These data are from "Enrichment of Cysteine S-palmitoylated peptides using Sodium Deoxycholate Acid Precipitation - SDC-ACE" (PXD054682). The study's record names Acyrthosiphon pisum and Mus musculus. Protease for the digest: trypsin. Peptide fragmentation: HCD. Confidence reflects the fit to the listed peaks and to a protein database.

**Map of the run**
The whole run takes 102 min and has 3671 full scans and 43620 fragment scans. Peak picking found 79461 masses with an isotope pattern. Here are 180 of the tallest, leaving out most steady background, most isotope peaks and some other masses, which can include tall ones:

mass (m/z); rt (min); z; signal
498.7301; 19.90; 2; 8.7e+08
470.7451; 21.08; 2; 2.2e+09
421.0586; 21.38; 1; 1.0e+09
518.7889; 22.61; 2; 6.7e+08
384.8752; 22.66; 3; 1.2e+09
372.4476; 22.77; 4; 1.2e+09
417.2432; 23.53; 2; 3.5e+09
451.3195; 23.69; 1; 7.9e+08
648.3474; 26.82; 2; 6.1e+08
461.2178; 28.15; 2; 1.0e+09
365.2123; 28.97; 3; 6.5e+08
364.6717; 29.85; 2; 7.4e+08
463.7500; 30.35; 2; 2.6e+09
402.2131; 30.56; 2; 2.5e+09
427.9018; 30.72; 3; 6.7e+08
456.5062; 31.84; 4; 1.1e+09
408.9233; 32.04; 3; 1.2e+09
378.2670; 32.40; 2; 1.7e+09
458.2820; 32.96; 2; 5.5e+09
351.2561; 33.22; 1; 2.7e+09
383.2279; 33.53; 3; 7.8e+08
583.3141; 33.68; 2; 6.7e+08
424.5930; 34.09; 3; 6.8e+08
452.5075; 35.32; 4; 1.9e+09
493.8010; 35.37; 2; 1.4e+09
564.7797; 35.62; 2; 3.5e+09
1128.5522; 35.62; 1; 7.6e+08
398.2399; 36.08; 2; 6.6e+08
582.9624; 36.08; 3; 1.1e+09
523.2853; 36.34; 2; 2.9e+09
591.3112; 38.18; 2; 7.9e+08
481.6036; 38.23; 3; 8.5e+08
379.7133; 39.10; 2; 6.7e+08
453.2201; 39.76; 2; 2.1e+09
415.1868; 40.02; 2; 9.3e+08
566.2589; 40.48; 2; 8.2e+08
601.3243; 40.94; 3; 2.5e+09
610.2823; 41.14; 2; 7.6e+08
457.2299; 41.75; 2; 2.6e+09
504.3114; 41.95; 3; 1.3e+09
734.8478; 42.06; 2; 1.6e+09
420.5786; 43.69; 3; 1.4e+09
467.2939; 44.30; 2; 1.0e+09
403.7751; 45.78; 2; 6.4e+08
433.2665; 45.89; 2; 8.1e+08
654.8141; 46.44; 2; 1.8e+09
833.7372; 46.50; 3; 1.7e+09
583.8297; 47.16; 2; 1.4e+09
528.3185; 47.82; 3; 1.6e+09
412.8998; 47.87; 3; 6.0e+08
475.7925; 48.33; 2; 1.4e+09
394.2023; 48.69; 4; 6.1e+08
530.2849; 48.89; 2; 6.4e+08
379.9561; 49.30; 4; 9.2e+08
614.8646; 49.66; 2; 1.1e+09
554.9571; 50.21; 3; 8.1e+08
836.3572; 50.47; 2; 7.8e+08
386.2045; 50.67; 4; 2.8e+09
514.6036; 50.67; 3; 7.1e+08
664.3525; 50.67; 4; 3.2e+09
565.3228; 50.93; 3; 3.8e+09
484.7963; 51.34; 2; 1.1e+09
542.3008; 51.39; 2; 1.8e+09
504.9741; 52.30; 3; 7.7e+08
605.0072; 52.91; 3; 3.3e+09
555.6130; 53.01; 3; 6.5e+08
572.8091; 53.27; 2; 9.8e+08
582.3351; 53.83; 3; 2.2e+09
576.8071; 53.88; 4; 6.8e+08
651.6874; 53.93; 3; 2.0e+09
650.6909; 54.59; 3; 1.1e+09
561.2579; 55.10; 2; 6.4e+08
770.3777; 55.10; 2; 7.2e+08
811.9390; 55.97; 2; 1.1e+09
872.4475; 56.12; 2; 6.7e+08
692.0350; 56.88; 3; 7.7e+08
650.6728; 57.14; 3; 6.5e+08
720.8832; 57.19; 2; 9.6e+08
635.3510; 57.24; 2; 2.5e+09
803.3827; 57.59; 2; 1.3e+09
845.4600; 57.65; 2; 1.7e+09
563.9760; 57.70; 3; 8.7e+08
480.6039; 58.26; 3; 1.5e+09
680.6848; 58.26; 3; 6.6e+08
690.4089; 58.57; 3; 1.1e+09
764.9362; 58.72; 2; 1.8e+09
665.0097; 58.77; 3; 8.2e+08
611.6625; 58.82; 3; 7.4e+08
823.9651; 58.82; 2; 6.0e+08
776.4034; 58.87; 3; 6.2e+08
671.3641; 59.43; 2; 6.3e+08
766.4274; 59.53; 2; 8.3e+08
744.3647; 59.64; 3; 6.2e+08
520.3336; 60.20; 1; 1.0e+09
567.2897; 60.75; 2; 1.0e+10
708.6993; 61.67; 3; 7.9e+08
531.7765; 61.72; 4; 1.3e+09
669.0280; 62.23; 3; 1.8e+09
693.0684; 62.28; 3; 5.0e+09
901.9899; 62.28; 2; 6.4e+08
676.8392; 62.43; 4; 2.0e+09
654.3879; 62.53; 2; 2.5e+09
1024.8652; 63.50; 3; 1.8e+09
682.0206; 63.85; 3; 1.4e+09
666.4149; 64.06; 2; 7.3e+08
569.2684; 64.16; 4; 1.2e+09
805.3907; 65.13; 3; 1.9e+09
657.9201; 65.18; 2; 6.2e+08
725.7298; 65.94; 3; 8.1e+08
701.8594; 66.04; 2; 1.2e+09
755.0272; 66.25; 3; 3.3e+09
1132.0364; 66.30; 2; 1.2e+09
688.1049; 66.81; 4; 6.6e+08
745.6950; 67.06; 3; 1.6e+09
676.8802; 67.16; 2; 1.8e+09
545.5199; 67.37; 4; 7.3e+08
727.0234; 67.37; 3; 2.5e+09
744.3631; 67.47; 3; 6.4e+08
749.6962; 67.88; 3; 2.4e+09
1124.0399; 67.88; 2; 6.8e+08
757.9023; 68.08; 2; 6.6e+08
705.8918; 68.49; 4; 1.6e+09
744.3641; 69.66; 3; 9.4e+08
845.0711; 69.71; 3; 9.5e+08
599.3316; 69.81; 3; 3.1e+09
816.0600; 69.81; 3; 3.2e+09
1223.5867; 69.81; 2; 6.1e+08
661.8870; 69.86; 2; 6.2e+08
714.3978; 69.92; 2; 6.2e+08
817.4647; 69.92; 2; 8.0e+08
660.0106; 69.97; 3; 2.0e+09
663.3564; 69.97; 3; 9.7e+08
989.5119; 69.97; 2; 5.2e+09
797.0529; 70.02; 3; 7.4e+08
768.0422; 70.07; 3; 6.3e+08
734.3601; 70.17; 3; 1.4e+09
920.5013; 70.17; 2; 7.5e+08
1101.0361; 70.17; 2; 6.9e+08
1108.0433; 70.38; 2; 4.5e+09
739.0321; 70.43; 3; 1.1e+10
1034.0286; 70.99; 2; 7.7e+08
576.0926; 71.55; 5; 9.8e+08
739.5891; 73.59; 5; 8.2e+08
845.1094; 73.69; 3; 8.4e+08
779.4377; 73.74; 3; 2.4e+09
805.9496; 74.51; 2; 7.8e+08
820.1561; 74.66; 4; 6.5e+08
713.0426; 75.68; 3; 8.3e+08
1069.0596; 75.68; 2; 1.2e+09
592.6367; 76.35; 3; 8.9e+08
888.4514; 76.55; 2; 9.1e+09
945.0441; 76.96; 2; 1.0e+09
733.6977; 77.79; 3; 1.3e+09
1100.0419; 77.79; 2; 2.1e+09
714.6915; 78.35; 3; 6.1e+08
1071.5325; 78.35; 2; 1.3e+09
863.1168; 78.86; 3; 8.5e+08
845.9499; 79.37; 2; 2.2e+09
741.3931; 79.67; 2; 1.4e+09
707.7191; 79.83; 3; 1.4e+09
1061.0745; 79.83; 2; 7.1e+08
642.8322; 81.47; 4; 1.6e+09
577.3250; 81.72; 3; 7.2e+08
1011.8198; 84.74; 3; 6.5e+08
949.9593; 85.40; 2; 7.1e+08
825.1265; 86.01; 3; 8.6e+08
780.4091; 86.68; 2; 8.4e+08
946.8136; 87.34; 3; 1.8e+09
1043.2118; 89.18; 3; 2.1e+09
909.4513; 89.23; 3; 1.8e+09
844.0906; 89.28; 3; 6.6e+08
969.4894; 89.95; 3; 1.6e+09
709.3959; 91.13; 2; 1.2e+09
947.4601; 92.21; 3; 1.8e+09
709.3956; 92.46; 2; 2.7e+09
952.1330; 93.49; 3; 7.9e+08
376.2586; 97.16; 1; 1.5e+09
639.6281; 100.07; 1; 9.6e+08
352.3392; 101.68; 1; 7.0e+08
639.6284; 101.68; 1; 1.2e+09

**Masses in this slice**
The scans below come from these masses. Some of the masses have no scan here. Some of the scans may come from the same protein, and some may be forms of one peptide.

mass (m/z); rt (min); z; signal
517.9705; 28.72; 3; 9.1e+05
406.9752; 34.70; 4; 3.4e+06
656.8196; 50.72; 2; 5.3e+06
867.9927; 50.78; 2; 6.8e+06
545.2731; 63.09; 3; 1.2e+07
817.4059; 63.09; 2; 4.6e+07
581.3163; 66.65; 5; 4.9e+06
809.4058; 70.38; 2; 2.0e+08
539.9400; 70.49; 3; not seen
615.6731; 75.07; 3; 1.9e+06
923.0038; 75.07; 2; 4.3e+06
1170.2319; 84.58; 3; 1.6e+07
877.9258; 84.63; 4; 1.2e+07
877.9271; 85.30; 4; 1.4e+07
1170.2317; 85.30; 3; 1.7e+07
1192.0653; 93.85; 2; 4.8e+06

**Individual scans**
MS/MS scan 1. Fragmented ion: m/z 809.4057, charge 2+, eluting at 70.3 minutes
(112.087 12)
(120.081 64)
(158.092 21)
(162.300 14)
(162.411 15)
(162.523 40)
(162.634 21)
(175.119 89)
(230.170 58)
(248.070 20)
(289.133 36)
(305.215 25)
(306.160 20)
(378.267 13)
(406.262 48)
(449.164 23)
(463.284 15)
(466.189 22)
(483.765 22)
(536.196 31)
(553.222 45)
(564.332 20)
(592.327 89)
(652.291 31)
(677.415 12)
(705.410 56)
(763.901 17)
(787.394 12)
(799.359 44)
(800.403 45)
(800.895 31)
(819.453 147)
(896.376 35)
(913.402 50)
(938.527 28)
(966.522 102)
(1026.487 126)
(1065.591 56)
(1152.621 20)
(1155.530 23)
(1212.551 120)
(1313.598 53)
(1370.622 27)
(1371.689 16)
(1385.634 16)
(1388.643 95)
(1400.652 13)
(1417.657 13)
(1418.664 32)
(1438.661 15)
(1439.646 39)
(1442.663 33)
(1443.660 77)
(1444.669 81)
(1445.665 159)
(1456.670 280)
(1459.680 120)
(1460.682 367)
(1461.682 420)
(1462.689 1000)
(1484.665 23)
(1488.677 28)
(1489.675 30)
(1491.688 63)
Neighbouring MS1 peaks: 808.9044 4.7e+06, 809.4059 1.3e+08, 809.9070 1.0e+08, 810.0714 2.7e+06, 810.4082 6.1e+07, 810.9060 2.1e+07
Interpreted peaks:
* 175.12 = y1+
* 306.16 = y2+
* 466.19 = y3+
* 553.22 = y4+
* 652.29 = y5+
* 799.36 = y6+
* 913.40 = y7+
* 1026.49 = y8+
* 1155.53 = y9+
* 1212.55 = y10+
* 406.26 = b1+
* 463.28 = b2+
* 592.33 = b3+
* 705.41 = b4+
* 819.45 = b5+
* 966.52 = b6+
* 1065.59 = b7+
* 1152.62 = b8+
* 158.09 = y1-NH3+
* 289.13 = y2-NH3+
* 449.16 = y3-NH3+
* 536.20 = y4-NH3+
* 896.38 = y7-NH3+
* 378.27 = a1+
* 564.33 = a3+
* 677.42 = a4+
* 938.53 = a6+
* 800.40 = precursor-H2O++
* 800.90 = precursor-NH3++
* 112.09 = immonium R-NH3
* 120.08 = immonium F
* 305.22 = whole tag
Putative IDs:
1. (tmtpro)-TGELNFVSC(cam)MR (99%)

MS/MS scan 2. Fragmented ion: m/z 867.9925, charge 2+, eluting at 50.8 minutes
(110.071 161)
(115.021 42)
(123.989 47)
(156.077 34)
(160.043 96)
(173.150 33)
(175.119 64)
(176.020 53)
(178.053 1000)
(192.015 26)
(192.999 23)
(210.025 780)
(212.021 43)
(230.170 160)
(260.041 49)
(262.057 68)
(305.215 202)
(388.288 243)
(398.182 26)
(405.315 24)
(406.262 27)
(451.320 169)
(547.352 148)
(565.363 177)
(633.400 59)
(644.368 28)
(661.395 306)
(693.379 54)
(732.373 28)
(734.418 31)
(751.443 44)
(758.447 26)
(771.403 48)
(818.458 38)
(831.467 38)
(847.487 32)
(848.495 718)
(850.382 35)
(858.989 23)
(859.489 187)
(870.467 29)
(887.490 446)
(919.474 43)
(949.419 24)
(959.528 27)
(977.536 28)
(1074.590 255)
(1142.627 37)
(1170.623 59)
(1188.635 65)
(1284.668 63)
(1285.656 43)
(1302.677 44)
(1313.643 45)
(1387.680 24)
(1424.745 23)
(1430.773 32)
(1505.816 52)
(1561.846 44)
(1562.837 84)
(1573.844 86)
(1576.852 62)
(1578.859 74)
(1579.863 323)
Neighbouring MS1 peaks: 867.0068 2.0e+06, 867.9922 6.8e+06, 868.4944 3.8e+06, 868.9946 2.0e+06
Interpreted peaks:
* 451.32 = y1+
* 565.36 = y2+
* 751.44 = y3+
* 848.50 = y4+
* 977.54 = y5+
* 1074.59 = y6+
* 1188.64 = y7+
* 1302.68 = y8+
* 547.35 = b2+
* 661.40 = b3+
* 758.45 = b4+
* 887.49 = b5+
* 1170.62 = b7+
* 1284.67 = b8+
* 734.42 = y3-NH3+
* 831.47 = y4-NH3+
* 959.53 = y5-H2O+
* 1285.66 = y8-NH3+
* 644.37 = b3-NH3+
* 870.47 = b5-NH3+
* 405.32 = a1+
* 633.40 = a3+
* 1142.63 = a7+
* 858.99 = precursor-H2O++
* 398.18 = int(PWN)
* 305.22 = whole tag
Putative IDs:
1. (tmtpro)-KNNPEPWNK(tmtpro) (55%)
2. K(tmtpro)NNPEPWNK(tmtpro) (45%)
The fragments leave the site open.

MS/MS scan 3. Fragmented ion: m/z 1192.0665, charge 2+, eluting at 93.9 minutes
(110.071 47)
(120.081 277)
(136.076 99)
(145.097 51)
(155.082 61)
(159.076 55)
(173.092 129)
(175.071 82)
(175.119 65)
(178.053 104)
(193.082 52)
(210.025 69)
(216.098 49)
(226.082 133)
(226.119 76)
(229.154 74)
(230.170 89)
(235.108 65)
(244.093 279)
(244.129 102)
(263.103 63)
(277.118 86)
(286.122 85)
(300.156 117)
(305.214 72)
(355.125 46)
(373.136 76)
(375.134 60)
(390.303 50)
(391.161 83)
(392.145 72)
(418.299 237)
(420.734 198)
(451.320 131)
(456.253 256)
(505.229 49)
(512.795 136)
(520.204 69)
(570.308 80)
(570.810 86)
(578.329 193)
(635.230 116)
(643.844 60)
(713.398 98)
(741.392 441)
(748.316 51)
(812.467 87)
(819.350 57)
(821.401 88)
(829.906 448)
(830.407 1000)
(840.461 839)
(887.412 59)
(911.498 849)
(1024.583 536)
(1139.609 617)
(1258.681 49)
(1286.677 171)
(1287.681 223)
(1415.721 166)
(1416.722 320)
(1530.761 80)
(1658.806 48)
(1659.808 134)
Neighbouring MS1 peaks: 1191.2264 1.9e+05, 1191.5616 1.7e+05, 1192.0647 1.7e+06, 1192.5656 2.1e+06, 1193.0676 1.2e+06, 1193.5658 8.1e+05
Interpreted peaks:
* 193.08 = y2+
* 418.30 = b1+
* 578.33 = b2+
* 741.39 = b3+
* 840.46 = b4+
* 911.50 = b5+
* 1024.58 = b6+
* 1139.61 = b7+
* 1286.68 = b8+
* 1415.72 = b9+
* 1658.81 = b11+
* 175.07 = y2-H2O+
* 505.23 = y6-H2O+
* 390.30 = a1+
* 713.40 = a3+
* 812.47 = a4+
* 1258.68 = a8+
* 145.10 = int(AT-CO)
* 155.08 = int(AT-H2O)
* 159.08 = int(AS)
* 173.09 = int(AT)
* 216.10 = int(EN-CO)
* 226.08 = int(EN-H2O)
* 226.12 = int(ATA-H2O)
* 235.11 = int(DF-CO)
* 244.09 = int(EN)
* 244.13 = int(ATA)
* 263.10 = int(DF)
* 277.12 = int(FE)
* 300.16 = int(ALD)
* 355.13 = int(ENE-H2O)
* 373.14 = int(ENE)
* 375.13 = int(NEM)
* 391.16 = int(FEN)
* 392.15 = int(DFE)
* 520.20 = int(FENE)
* 120.08 = immonium F
* 136.08 = immonium Y
* 305.21 = whole tag
* 1287.68 = b8+ isotope
Putative IDs:
1. (tmtpro)-LC(cam)YVALDFENEMATAASSS (99%)

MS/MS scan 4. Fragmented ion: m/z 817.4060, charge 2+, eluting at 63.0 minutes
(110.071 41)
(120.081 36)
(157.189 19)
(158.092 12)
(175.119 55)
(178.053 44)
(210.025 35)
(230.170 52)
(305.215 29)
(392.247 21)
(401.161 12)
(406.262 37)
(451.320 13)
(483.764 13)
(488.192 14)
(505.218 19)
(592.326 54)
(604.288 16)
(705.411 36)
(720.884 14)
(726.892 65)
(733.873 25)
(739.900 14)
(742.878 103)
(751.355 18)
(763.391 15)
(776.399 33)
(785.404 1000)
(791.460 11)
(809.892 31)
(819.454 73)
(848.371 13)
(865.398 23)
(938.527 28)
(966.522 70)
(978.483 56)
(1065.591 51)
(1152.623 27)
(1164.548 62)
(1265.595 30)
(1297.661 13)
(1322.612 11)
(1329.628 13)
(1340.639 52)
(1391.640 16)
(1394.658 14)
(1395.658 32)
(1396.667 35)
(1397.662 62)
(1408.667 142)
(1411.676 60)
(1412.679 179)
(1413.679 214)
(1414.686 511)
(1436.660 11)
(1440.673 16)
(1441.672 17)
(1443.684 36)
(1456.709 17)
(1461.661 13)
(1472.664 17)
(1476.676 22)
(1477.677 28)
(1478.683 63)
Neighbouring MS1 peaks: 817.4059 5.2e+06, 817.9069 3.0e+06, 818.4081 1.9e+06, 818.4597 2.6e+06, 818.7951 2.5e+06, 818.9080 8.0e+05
Relative to scan 1, this peptide measures about 16.00 Da heavier. The peaks in common include scan 1's b1+, b3+, b4+, b5+, b6+, b7+, b8+ and y1+.
Interpreted peaks:
* 175.12 = y1+
* 406.26 = b1+
* 592.33 = b3+
* 705.41 = b4+
* 819.45 = b5+
* 966.52 = b6+
* 1065.59 = b7+
* 1152.62 = b8+
* 158.09 = y1-NH3+
* 505.22 = y4-CH4SO+
* 604.29 = y5-CH4SO+
* 751.36 = y6-CH4SO+
* 865.40 = y7-CH4SO+
* 978.48 = y8-CH4SO+
* 1164.55 = y10-CH4SO+
* 1441.67 = b10-H2O+
* 791.46 = a5+
* 938.53 = a6+
* 785.40 = precursor-CH4SO++
* 120.08 = immonium F
* 305.22 = whole tag
Putative IDs:
1. (tmtpro)-TGELNFVSC(cam)M(ox)R (90%)

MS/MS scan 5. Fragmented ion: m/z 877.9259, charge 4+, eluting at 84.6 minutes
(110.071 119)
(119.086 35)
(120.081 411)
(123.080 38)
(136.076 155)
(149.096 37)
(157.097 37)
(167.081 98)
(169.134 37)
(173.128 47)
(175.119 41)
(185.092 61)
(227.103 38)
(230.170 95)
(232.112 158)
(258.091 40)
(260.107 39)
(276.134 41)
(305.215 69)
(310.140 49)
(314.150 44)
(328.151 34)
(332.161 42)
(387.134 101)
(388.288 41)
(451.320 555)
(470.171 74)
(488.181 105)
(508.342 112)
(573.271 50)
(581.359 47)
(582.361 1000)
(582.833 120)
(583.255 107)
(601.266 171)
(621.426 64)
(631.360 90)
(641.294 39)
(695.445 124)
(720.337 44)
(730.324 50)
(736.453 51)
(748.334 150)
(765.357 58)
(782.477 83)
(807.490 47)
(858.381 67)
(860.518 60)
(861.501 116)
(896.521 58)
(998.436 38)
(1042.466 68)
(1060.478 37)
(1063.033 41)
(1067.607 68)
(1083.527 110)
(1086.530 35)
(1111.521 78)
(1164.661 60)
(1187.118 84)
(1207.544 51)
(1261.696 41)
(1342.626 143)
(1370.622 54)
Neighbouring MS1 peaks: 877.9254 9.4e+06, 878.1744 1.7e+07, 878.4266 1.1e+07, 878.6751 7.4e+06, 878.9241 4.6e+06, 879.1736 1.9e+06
Interpreted peaks:
* 451.32 = y1+
* 582.36 = y2+
* 695.45 = y3+
* 782.48 = y4+
* 896.52 = y5+
* 258.09 = b2+
* 387.13 = b3+
* 488.18 = b4+
* 601.27 = b5+
* 748.33 = b6+
* 1060.48 = b9+
* 1207.54 = b10+
* 470.17 = b4-H2O+
* 583.26 = b5-H2O+
* 730.32 = b6-H2O+
* 858.38 = b7-H2O+
* 1042.47 = b9-H2O+
* 573.27 = a5+
* 720.34 = a6+
* 157.10 = int(PS-CO)
* 167.08 = int(PS-H2O)
* 185.09 = int(PS)
* 227.10 = int(PE)
* 276.13 = int(FQ)
* 310.14 = int(PET-H2O)
* 314.15 = int(PSF-H2O)
* 328.15 = int(PET)
* 332.16 = int(PSF)
* 110.07 = immonium H
* 120.08 = immonium F
* 136.08 = immonium Y
* 305.22 = whole tag
Putative IDs:
1. C(cam)PETLFQPSFIGM(ox)ESAGIHETTYNSIMK(tmtpro) (90%)

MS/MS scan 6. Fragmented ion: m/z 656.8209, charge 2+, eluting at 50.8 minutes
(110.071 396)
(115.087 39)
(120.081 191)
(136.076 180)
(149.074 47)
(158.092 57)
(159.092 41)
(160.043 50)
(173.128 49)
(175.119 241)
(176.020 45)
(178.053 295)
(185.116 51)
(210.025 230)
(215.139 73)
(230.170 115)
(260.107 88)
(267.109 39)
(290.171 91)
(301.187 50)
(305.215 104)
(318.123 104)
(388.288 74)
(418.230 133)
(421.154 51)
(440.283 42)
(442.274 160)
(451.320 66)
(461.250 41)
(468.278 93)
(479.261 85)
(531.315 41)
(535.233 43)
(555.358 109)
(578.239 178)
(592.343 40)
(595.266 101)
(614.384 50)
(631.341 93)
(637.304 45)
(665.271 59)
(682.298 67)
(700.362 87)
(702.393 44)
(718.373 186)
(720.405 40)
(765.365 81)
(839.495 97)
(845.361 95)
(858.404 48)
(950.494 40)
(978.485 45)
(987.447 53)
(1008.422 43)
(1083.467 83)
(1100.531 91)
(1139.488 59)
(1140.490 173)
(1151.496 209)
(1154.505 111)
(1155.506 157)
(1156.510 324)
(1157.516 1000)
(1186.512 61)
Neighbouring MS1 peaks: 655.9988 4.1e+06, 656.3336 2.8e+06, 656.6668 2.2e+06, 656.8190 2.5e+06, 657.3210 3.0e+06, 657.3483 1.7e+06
Interpreted peaks:
* 175.12 = y1+
* 595.27 = y4+
* 682.30 = y5+
* 845.36 = y6+
* 468.28 = b1+
* 631.34 = b2+
* 718.37 = b3+
* 978.49 = b5+
* 158.09 = y1-NH3+
* 318.12 = y2-NH3+
* 578.24 = y4-NH3+
* 665.27 = y5-NH3+
* 700.36 = b3-H2O+
* 440.28 = a1+
* 950.49 = a5+
* 421.15 = int(PYC(cam))
* 136.08 = immonium Y
* 305.22 = whole tag
Putative IDs:
1. (tmtpro)-YYSPYC(cam)R (99%)

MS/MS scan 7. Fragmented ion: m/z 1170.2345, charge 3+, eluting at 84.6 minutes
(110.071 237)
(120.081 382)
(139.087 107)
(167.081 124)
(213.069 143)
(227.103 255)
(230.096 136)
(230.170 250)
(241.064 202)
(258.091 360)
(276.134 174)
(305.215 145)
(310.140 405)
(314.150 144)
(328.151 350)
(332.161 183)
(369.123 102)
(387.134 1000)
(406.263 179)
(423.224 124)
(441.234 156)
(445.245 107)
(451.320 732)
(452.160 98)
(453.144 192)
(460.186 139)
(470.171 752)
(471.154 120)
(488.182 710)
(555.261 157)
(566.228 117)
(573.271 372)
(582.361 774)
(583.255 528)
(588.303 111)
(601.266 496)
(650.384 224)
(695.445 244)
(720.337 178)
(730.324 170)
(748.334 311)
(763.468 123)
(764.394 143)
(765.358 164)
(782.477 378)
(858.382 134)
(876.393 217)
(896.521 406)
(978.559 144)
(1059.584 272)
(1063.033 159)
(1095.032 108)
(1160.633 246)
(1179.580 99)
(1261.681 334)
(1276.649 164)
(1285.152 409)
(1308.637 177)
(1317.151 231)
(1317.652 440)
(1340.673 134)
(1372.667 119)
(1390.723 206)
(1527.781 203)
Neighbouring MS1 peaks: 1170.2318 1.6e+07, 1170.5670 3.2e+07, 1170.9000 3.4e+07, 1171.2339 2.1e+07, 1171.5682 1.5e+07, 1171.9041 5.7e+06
The same neutral mass as scan 5, in a different charge state and at about the same time. Shared peaks include scan 5's b4+, b5+, b6+, y1+, y2+, y3+, y4+ and y5+.
Interpreted peaks:
* 451.32 = y1+
* 582.36 = y2+
* 695.45 = y3+
* 782.48 = y4+
* 896.52 = y5+
* 1059.58 = y6+
* 1160.63 = y7+
* 1261.68 = y8+
* 1390.72 = y9+
* 1527.78 = y10+
* 764.39 = y10++
* 1095.03 = y17++
* 1317.15 = y21++
* 258.09 = b2+
* 387.13 = b3+
* 488.18 = b4+
* 601.27 = b5+
* 748.33 = b6+
* 876.39 = b7+
* 1063.03 = y17-CH4SO++
* 1285.15 = y21-CH4SO++
* 1308.64 = y21-NH3++
* 1372.67 = y22-NH3++
* 369.12 = b3-H2O+
* 470.17 = b4-H2O+
* 583.26 = b5-H2O+
* 730.32 = b6-H2O+
* 858.38 = b7-H2O+
* 230.10 = a2+
* 460.19 = a4+
* 573.27 = a5+
* 720.34 = a6+
* 227.10 = int(PE)
* 276.13 = int(FQ)
* 310.14 = int(PET-H2O)
* 314.15 = int(PSF-H2O)
* 328.15 = int(PET)
* 332.16 = int(PSF)
* 441.23 = int(PETL)
* 445.25 = int(PSFI)
* 588.30 = int(PETLF)
* 110.07 = immonium H
* 120.08 = immonium F
* 305.22 = whole tag
* 1317.65 = y21++ isotope
Putative IDs:
1. C(cam)PETLFQPSFIGM(ox)ESAGIHETTYNSIMK(tmtpro) (98%)

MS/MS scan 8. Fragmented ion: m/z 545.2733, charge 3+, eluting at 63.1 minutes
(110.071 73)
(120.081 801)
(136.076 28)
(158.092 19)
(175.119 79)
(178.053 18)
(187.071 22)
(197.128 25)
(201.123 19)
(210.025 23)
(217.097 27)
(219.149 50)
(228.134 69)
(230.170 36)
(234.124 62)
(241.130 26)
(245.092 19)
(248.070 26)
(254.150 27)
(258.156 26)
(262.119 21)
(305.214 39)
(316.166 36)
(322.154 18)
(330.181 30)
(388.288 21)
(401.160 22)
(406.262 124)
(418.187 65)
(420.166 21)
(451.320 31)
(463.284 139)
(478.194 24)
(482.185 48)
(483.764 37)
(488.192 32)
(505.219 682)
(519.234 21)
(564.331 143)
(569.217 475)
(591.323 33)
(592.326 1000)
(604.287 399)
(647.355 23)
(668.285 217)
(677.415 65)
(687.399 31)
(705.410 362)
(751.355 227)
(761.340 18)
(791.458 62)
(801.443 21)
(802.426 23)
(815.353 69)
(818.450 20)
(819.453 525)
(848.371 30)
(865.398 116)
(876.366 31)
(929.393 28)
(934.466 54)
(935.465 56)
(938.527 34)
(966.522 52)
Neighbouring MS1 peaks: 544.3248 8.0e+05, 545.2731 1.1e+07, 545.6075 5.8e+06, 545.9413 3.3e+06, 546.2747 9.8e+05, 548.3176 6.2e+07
The same neutral mass as scan 4, in a different charge state and at about the same time. The peaks in common include scan 4's b1+, b3+, b4+, b5+, b6+ and y1+.
Interpreted peaks:
* 175.12 = y1+
* 322.15 = y2+
* 482.19 = y3+
* 569.22 = y4+
* 668.29 = y5+
* 815.35 = y6+
* 929.39 = y7+
* 406.26 = b1+
* 463.28 = b2+
* 592.33 = b3+
* 705.41 = b4+
* 819.45 = b5+
* 966.52 = b6+
* 158.09 = y1-NH3+
* 258.16 = y2-CH4SO+
* 418.19 = y3-CH4SO+
* 505.22 = y4-CH4SO+
* 604.29 = y5-CH4SO+
* 751.36 = y6-CH4SO+
* 865.40 = y7-CH4SO+
* 687.40 = b4-H2O+
* 801.44 = b5-H2O+
* 802.43 = b5-NH3+
* 564.33 = a3+
* 677.42 = a4+
* 791.46 = a5+
* 938.53 = a6+
* 187.07 = int(GE)
* 228.13 = int(LN)
* 234.12 = int(NF-CO)
* 248.07 = int(SC(cam))
* 262.12 = int(NF)
* 120.08 = immonium F
* 305.21 = whole tag
Putative IDs:
1. (tmtpro)-TGELNFVSC(cam)M(ox)R (99%)

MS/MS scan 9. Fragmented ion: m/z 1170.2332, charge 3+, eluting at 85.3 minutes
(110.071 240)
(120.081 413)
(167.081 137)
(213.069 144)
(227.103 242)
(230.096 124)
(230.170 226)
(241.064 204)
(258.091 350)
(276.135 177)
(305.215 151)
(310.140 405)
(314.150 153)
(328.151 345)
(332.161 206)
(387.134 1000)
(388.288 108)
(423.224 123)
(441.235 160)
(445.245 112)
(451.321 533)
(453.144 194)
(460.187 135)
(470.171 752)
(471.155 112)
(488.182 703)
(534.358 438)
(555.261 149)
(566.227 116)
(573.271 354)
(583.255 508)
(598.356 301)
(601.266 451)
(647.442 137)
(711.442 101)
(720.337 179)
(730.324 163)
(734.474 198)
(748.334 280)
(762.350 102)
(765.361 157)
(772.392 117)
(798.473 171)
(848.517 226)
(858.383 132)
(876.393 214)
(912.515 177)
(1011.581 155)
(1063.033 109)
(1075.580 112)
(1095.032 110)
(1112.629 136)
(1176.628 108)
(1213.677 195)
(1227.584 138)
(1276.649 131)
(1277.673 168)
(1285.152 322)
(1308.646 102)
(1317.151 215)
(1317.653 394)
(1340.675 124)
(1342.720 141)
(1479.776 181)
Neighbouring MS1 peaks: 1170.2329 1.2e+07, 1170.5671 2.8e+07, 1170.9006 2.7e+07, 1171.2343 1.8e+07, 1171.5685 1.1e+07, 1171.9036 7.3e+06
The same neutral mass as scan 5, in a different charge state. A modification may sit on another residue here, which would move the fragments between the two sites. Recurring here: that scan's b2+, b3+, b4+, b5+, b6+ and y1+.
Interpreted peaks:
* 451.32 = y1+
* 598.36 = y2+
* 711.44 = y3+
* 798.47 = y4+
* 912.52 = y5+
* 1075.58 = y6+
* 1176.63 = y7+
* 1277.67 = y8+
* 772.39 = y10++
* 1095.03 = y17++
* 1317.15 = y21++
* 258.09 = b2+
* 387.13 = b3+
* 488.18 = b4+
* 601.27 = b5+
* 748.33 = b6+
* 876.39 = b7+
* 534.36 = y2-CH4SO+
* 647.44 = y3-CH4SO+
* 734.47 = y4-CH4SO+
* 848.52 = y5-CH4SO+
* 1011.58 = y6-CH4SO+
* 1112.63 = y7-CH4SO+
* 1213.68 = y8-CH4SO+
* 1342.72 = y9-CH4SO+
* 1479.78 = y10-CH4SO+
* 1063.03 = y17-CH4SO++
* 1285.15 = y21-CH4SO++
* 1308.65 = y21-NH3++
* 470.17 = b4-H2O+
* 583.26 = b5-H2O+
* 730.32 = b6-H2O+
* 858.38 = b7-H2O+
* 230.10 = a2+
* 460.19 = a4+
* 573.27 = a5+
* 720.34 = a6+
* 227.10 = int(PE)
* 276.14 = int(FQ)
* 310.14 = int(PET-H2O)
* 314.15 = int(PSF-H2O)
* 328.15 = int(PET)
* 332.16 = int(PSF)
* 441.24 = int(PETL)
* 445.25 = int(PSFI)
* 110.07 = immonium H
* 120.08 = immonium F
* 305.22 = whole tag
* 1317.65 = y21++ isotope
Putative IDs:
1. C(cam)PETLFQPSFIGMESAGIHETTYNSIM(ox)K(tmtpro) (99%)

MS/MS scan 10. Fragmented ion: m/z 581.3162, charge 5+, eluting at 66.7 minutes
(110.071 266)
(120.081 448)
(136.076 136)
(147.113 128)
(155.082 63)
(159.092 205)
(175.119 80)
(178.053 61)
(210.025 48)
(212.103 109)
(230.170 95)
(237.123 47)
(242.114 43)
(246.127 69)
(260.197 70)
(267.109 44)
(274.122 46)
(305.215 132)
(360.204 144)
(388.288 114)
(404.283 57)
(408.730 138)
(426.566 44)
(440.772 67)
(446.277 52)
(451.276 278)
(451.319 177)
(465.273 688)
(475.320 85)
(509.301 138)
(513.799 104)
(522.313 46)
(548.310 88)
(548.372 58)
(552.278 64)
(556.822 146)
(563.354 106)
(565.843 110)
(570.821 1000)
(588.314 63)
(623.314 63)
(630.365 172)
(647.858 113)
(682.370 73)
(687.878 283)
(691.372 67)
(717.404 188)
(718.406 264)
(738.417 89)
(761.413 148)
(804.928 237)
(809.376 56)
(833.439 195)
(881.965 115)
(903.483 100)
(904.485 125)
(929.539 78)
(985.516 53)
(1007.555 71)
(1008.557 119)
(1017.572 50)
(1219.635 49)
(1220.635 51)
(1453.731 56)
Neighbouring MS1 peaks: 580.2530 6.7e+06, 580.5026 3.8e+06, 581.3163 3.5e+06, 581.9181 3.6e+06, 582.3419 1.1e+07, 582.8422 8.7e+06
Interpreted peaks:
* 451.32 = y1+
* 440.77 = y4++
* 509.30 = y5++
* 565.84 = y6++
* 630.37 = y7++
* 687.88 = y8++
* 761.41 = y9++
* 804.93 = y10++
* 833.44 = y11++
* 881.97 = y12++
* 588.31 = y12+++
* 360.20 = b3++
* 408.73 = b4++
* 929.54 = b5+
* 465.27 = b5++
* 513.80 = b6++
* 570.82 = b7++
* 647.86 = b9++
* 691.37 = b10++
* 682.37 = b10-H2O++
* 155.08 = int(PG)
* 212.10 = int(PN)
* 242.11 = int(PGS)
* 246.13 = int(LC(cam)-CO)
* 274.12 = int(LC(cam))
* 110.07 = immonium H
* 120.08 = immonium F
* 305.22 = whole tag
Putative IDs:
1. (tmtpro)-REEPLPNPGSFDELHRLC(cam)K(tmtpro) (99%)

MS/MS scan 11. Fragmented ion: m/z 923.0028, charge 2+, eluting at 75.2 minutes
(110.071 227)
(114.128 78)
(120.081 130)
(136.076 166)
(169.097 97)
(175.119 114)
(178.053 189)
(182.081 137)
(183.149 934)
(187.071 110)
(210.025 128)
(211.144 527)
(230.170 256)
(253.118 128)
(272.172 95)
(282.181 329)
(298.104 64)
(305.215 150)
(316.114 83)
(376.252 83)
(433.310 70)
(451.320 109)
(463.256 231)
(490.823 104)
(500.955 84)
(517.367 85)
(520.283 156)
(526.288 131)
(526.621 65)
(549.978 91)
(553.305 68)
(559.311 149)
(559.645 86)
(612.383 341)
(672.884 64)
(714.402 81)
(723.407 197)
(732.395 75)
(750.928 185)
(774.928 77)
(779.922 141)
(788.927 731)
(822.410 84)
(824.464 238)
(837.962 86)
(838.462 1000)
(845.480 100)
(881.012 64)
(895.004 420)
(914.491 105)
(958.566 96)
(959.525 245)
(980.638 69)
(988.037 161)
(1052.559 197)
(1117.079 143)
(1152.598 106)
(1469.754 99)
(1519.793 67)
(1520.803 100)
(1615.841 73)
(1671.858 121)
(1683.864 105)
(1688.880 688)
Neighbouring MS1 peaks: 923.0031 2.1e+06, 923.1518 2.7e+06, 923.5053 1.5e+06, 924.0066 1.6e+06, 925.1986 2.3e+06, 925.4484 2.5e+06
Interpreted peaks:
* 175.12 = y1+
* 272.17 = y2+
* 612.38 = y5+
* 1469.75 = y12+
* 376.25 = b1+
* 732.40 = b4+
* 845.48 = b5+
* 958.57 = b6+
* 914.49 = precursor-NH3++
* 305.22 = whole tag
Putative IDs:
1. (tmtpro)-ANQNLIC(cam)DNLLPR (90%)

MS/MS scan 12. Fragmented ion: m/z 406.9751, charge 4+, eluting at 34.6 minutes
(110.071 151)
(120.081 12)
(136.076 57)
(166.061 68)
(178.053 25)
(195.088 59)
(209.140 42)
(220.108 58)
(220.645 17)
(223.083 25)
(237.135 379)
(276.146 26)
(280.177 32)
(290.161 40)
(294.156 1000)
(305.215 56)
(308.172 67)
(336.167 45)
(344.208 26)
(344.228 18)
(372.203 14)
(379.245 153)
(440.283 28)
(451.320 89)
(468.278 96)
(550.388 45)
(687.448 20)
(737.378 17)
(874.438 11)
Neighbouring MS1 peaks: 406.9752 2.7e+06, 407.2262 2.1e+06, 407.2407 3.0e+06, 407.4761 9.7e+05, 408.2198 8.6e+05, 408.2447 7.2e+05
Interpreted peaks:
* 451.32 = y1+
* 550.39 = y2+
* 687.45 = y3+
* 344.23 = y3++
* 468.28 = b1+
* 737.38 = b4-CH4SO+
* 874.44 = b5-CH4SO+
* 440.28 = a1+
* 110.07 = immonium H
* 136.08 = immonium Y
* 305.22 = whole tag
Putative IDs:
1. (tmtpro)-YM(ox)EGHHVK(tmtpro) (99%)

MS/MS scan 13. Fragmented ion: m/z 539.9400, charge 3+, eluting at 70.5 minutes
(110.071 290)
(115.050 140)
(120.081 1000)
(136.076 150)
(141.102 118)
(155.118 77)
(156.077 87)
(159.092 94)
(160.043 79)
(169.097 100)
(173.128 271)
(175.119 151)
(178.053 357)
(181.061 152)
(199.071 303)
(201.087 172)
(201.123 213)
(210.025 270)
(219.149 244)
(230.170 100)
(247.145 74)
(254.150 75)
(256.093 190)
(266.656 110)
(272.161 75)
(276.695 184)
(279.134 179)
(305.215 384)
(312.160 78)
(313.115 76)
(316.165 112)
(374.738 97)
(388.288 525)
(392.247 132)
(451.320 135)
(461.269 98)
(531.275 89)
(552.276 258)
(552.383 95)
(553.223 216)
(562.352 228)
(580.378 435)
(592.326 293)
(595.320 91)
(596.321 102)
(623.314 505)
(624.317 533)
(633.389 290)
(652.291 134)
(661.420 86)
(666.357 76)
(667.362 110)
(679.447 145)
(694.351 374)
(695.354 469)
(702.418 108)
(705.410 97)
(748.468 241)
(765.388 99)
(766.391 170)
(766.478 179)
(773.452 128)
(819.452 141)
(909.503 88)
The same neutral mass as scan 1, at another charge and at about the same time. Shared peaks include that scan's b3+, b4+, b5+, y1+, y4+ and y5+.
Interpreted peaks:
* 175.12 = y1+
* 553.22 = y4+
* 652.29 = y5+
* 592.33 = b3+
* 705.41 = b4+
* 819.45 = b5+
* 120.08 = immonium F
* 305.22 = whole tag
Putative IDs:
1. (tmtpro)-TGELNFVSC(cam)MR (98%)

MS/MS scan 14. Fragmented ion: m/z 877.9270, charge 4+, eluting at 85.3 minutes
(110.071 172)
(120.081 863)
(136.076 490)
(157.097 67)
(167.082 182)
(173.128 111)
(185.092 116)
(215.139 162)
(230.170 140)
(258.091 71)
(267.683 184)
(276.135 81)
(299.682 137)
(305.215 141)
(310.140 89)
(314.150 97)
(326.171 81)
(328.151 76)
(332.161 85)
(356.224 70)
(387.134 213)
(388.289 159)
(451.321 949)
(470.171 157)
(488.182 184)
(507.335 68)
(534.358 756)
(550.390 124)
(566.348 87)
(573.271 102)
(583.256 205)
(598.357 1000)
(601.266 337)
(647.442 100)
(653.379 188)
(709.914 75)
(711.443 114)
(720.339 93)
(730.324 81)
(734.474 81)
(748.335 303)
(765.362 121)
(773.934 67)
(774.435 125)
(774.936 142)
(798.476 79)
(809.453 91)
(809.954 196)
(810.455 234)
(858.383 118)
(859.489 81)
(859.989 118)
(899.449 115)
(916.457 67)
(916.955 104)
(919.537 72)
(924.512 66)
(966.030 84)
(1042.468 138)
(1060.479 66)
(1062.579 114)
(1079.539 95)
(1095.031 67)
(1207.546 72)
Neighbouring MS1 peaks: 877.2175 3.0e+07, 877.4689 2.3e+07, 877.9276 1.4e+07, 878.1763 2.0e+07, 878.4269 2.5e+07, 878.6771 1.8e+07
Same neutral mass as scan 9, in a different charge state and at about the same time. Recurring here: scan 9's b4+, b5+, b6+, y1+, y2+, y3+, y4+ and y17++.
Interpreted peaks:
* 451.32 = y1+
* 598.36 = y2+
* 299.68 = y2++
* 711.44 = y3+
* 356.22 = y3++
* 798.48 = y4+
* 1095.03 = y17++
* 258.09 = b2+
* 387.13 = b3+
* 488.18 = b4+
* 601.27 = b5+
* 748.34 = b6+
* 1060.48 = b9+
* 1207.55 = b10+
* 534.36 = y2-CH4SO+
* 267.68 = y2-CH4SO++
* 647.44 = y3-CH4SO+
* 734.47 = y4-CH4SO+
* 470.17 = b4-H2O+
* 583.26 = b5-H2O+
* 730.32 = b6-H2O+
* 858.38 = b7-H2O+
* 1042.47 = b9-H2O+
* 573.27 = a5+
* 720.34 = a6+
* 157.10 = int(PS-CO)
* 167.08 = int(PS-H2O)
* 185.09 = int(PS)
* 215.14 = int(TL)
* 276.14 = int(FQ)
* 310.14 = int(PET-H2O)
* 314.15 = int(PSF-H2O)
* 328.15 = int(PET)
* 332.16 = int(PSF)
* 110.07 = immonium H
* 120.08 = immonium F
* 136.08 = immonium Y
* 305.22 = whole tag
Putative IDs:
1. C(cam)PETLFQPSFIGMESAGIHETTYNSIM(ox)K(tmtpro) (90%)

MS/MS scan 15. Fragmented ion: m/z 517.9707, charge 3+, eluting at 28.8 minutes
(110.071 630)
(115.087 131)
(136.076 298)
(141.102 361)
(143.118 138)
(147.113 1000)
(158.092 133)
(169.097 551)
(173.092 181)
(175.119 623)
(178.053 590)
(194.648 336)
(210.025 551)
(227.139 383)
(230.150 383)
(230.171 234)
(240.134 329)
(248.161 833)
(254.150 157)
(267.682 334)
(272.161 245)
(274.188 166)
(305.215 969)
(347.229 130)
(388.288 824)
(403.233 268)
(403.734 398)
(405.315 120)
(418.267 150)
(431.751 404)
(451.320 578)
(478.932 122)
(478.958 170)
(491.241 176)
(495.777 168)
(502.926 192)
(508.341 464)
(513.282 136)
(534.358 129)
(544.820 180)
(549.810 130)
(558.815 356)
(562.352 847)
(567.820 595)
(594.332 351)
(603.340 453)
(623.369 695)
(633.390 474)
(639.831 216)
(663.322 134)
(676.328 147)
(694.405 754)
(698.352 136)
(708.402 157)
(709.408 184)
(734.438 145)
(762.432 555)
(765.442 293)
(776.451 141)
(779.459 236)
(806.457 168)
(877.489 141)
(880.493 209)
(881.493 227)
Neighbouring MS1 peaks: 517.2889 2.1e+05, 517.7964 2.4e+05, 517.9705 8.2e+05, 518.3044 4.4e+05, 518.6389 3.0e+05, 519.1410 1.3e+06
Interpreted peaks:
* 451.32 = y1+
* 762.43 = y4+
* 495.78 = y6++
* 562.35 = b2+
* 877.49 = b5+
* 534.36 = a2+
* 776.45 = precursor++
* 110.07 = immonium H
* 305.22 = whole tag
Putative IDs:
1. EK(tmtpro)LDSSHK(tmtpro) (35%)

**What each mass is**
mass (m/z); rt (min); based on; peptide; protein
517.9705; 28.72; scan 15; EK(tmtpro)LDSSHK(tmtpro) (only a guess); Ryr3, if the peptide is right
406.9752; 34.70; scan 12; (tmtpro)-YM(ox)EGHHVK(tmtpro); Timm50
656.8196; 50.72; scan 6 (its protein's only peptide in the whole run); (tmtpro)-YYSPYC(cam)R; Pigh (rests on one peptide)
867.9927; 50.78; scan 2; (tmtpro)-KNNPEPWNK(tmtpro) (site uncertain); Ndufa4
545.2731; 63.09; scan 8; (tmtpro)-TGELNFVSC(cam)M(ox)R; Ester hydrolase C11orf54 homolog (Q91V76)
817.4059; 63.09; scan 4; (tmtpro)-TGELNFVSC(cam)M(ox)R; Ester hydrolase C11orf54 homolog (Q91V76)
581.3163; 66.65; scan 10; (tmtpro)-REEPLPNPGSFDELHRLC(cam)K(tmtpro); Tomm40l
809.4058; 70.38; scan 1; (tmtpro)-TGELNFVSC(cam)MR; Ester hydrolase C11orf54 homolog (Q91V76)
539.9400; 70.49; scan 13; (tmtpro)-TGELNFVSC(cam)MR; Ester hydrolase C11orf54 homolog (Q91V76)
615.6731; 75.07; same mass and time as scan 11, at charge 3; (tmtpro)-ANQNLIC(cam)DNLLPR; Ryr3
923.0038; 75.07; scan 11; (tmtpro)-ANQNLIC(cam)DNLLPR; Ryr3
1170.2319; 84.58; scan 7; C(cam)PETLFQPSFIGM(ox)ESAGIHETTYNSIMK(tmtpro); Acta1 (or a close relative)
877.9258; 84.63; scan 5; C(cam)PETLFQPSFIGM(ox)ESAGIHETTYNSIMK(tmtpro); Acta1 (or a close relative)
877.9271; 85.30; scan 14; C(cam)PETLFQPSFIGMESAGIHETTYNSIM(ox)K(tmtpro); Acta1 (or a close relative)
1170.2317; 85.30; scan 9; C(cam)PETLFQPSFIGMESAGIHETTYNSIM(ox)K(tmtpro); Acta1 (or a close relative)
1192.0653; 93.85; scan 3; (tmtpro)-LC(cam)YVALDFENEMATAASSS; Acta1 (or a close relative)

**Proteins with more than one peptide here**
- Scans 3, 5, 7, 9 and 14: 2 peptides of Actin, alpha skeletal muscle (Acta1, P68134). These scans cover residues 218-236 and 259-286 of its 377 residues. Each could also come from a close relative.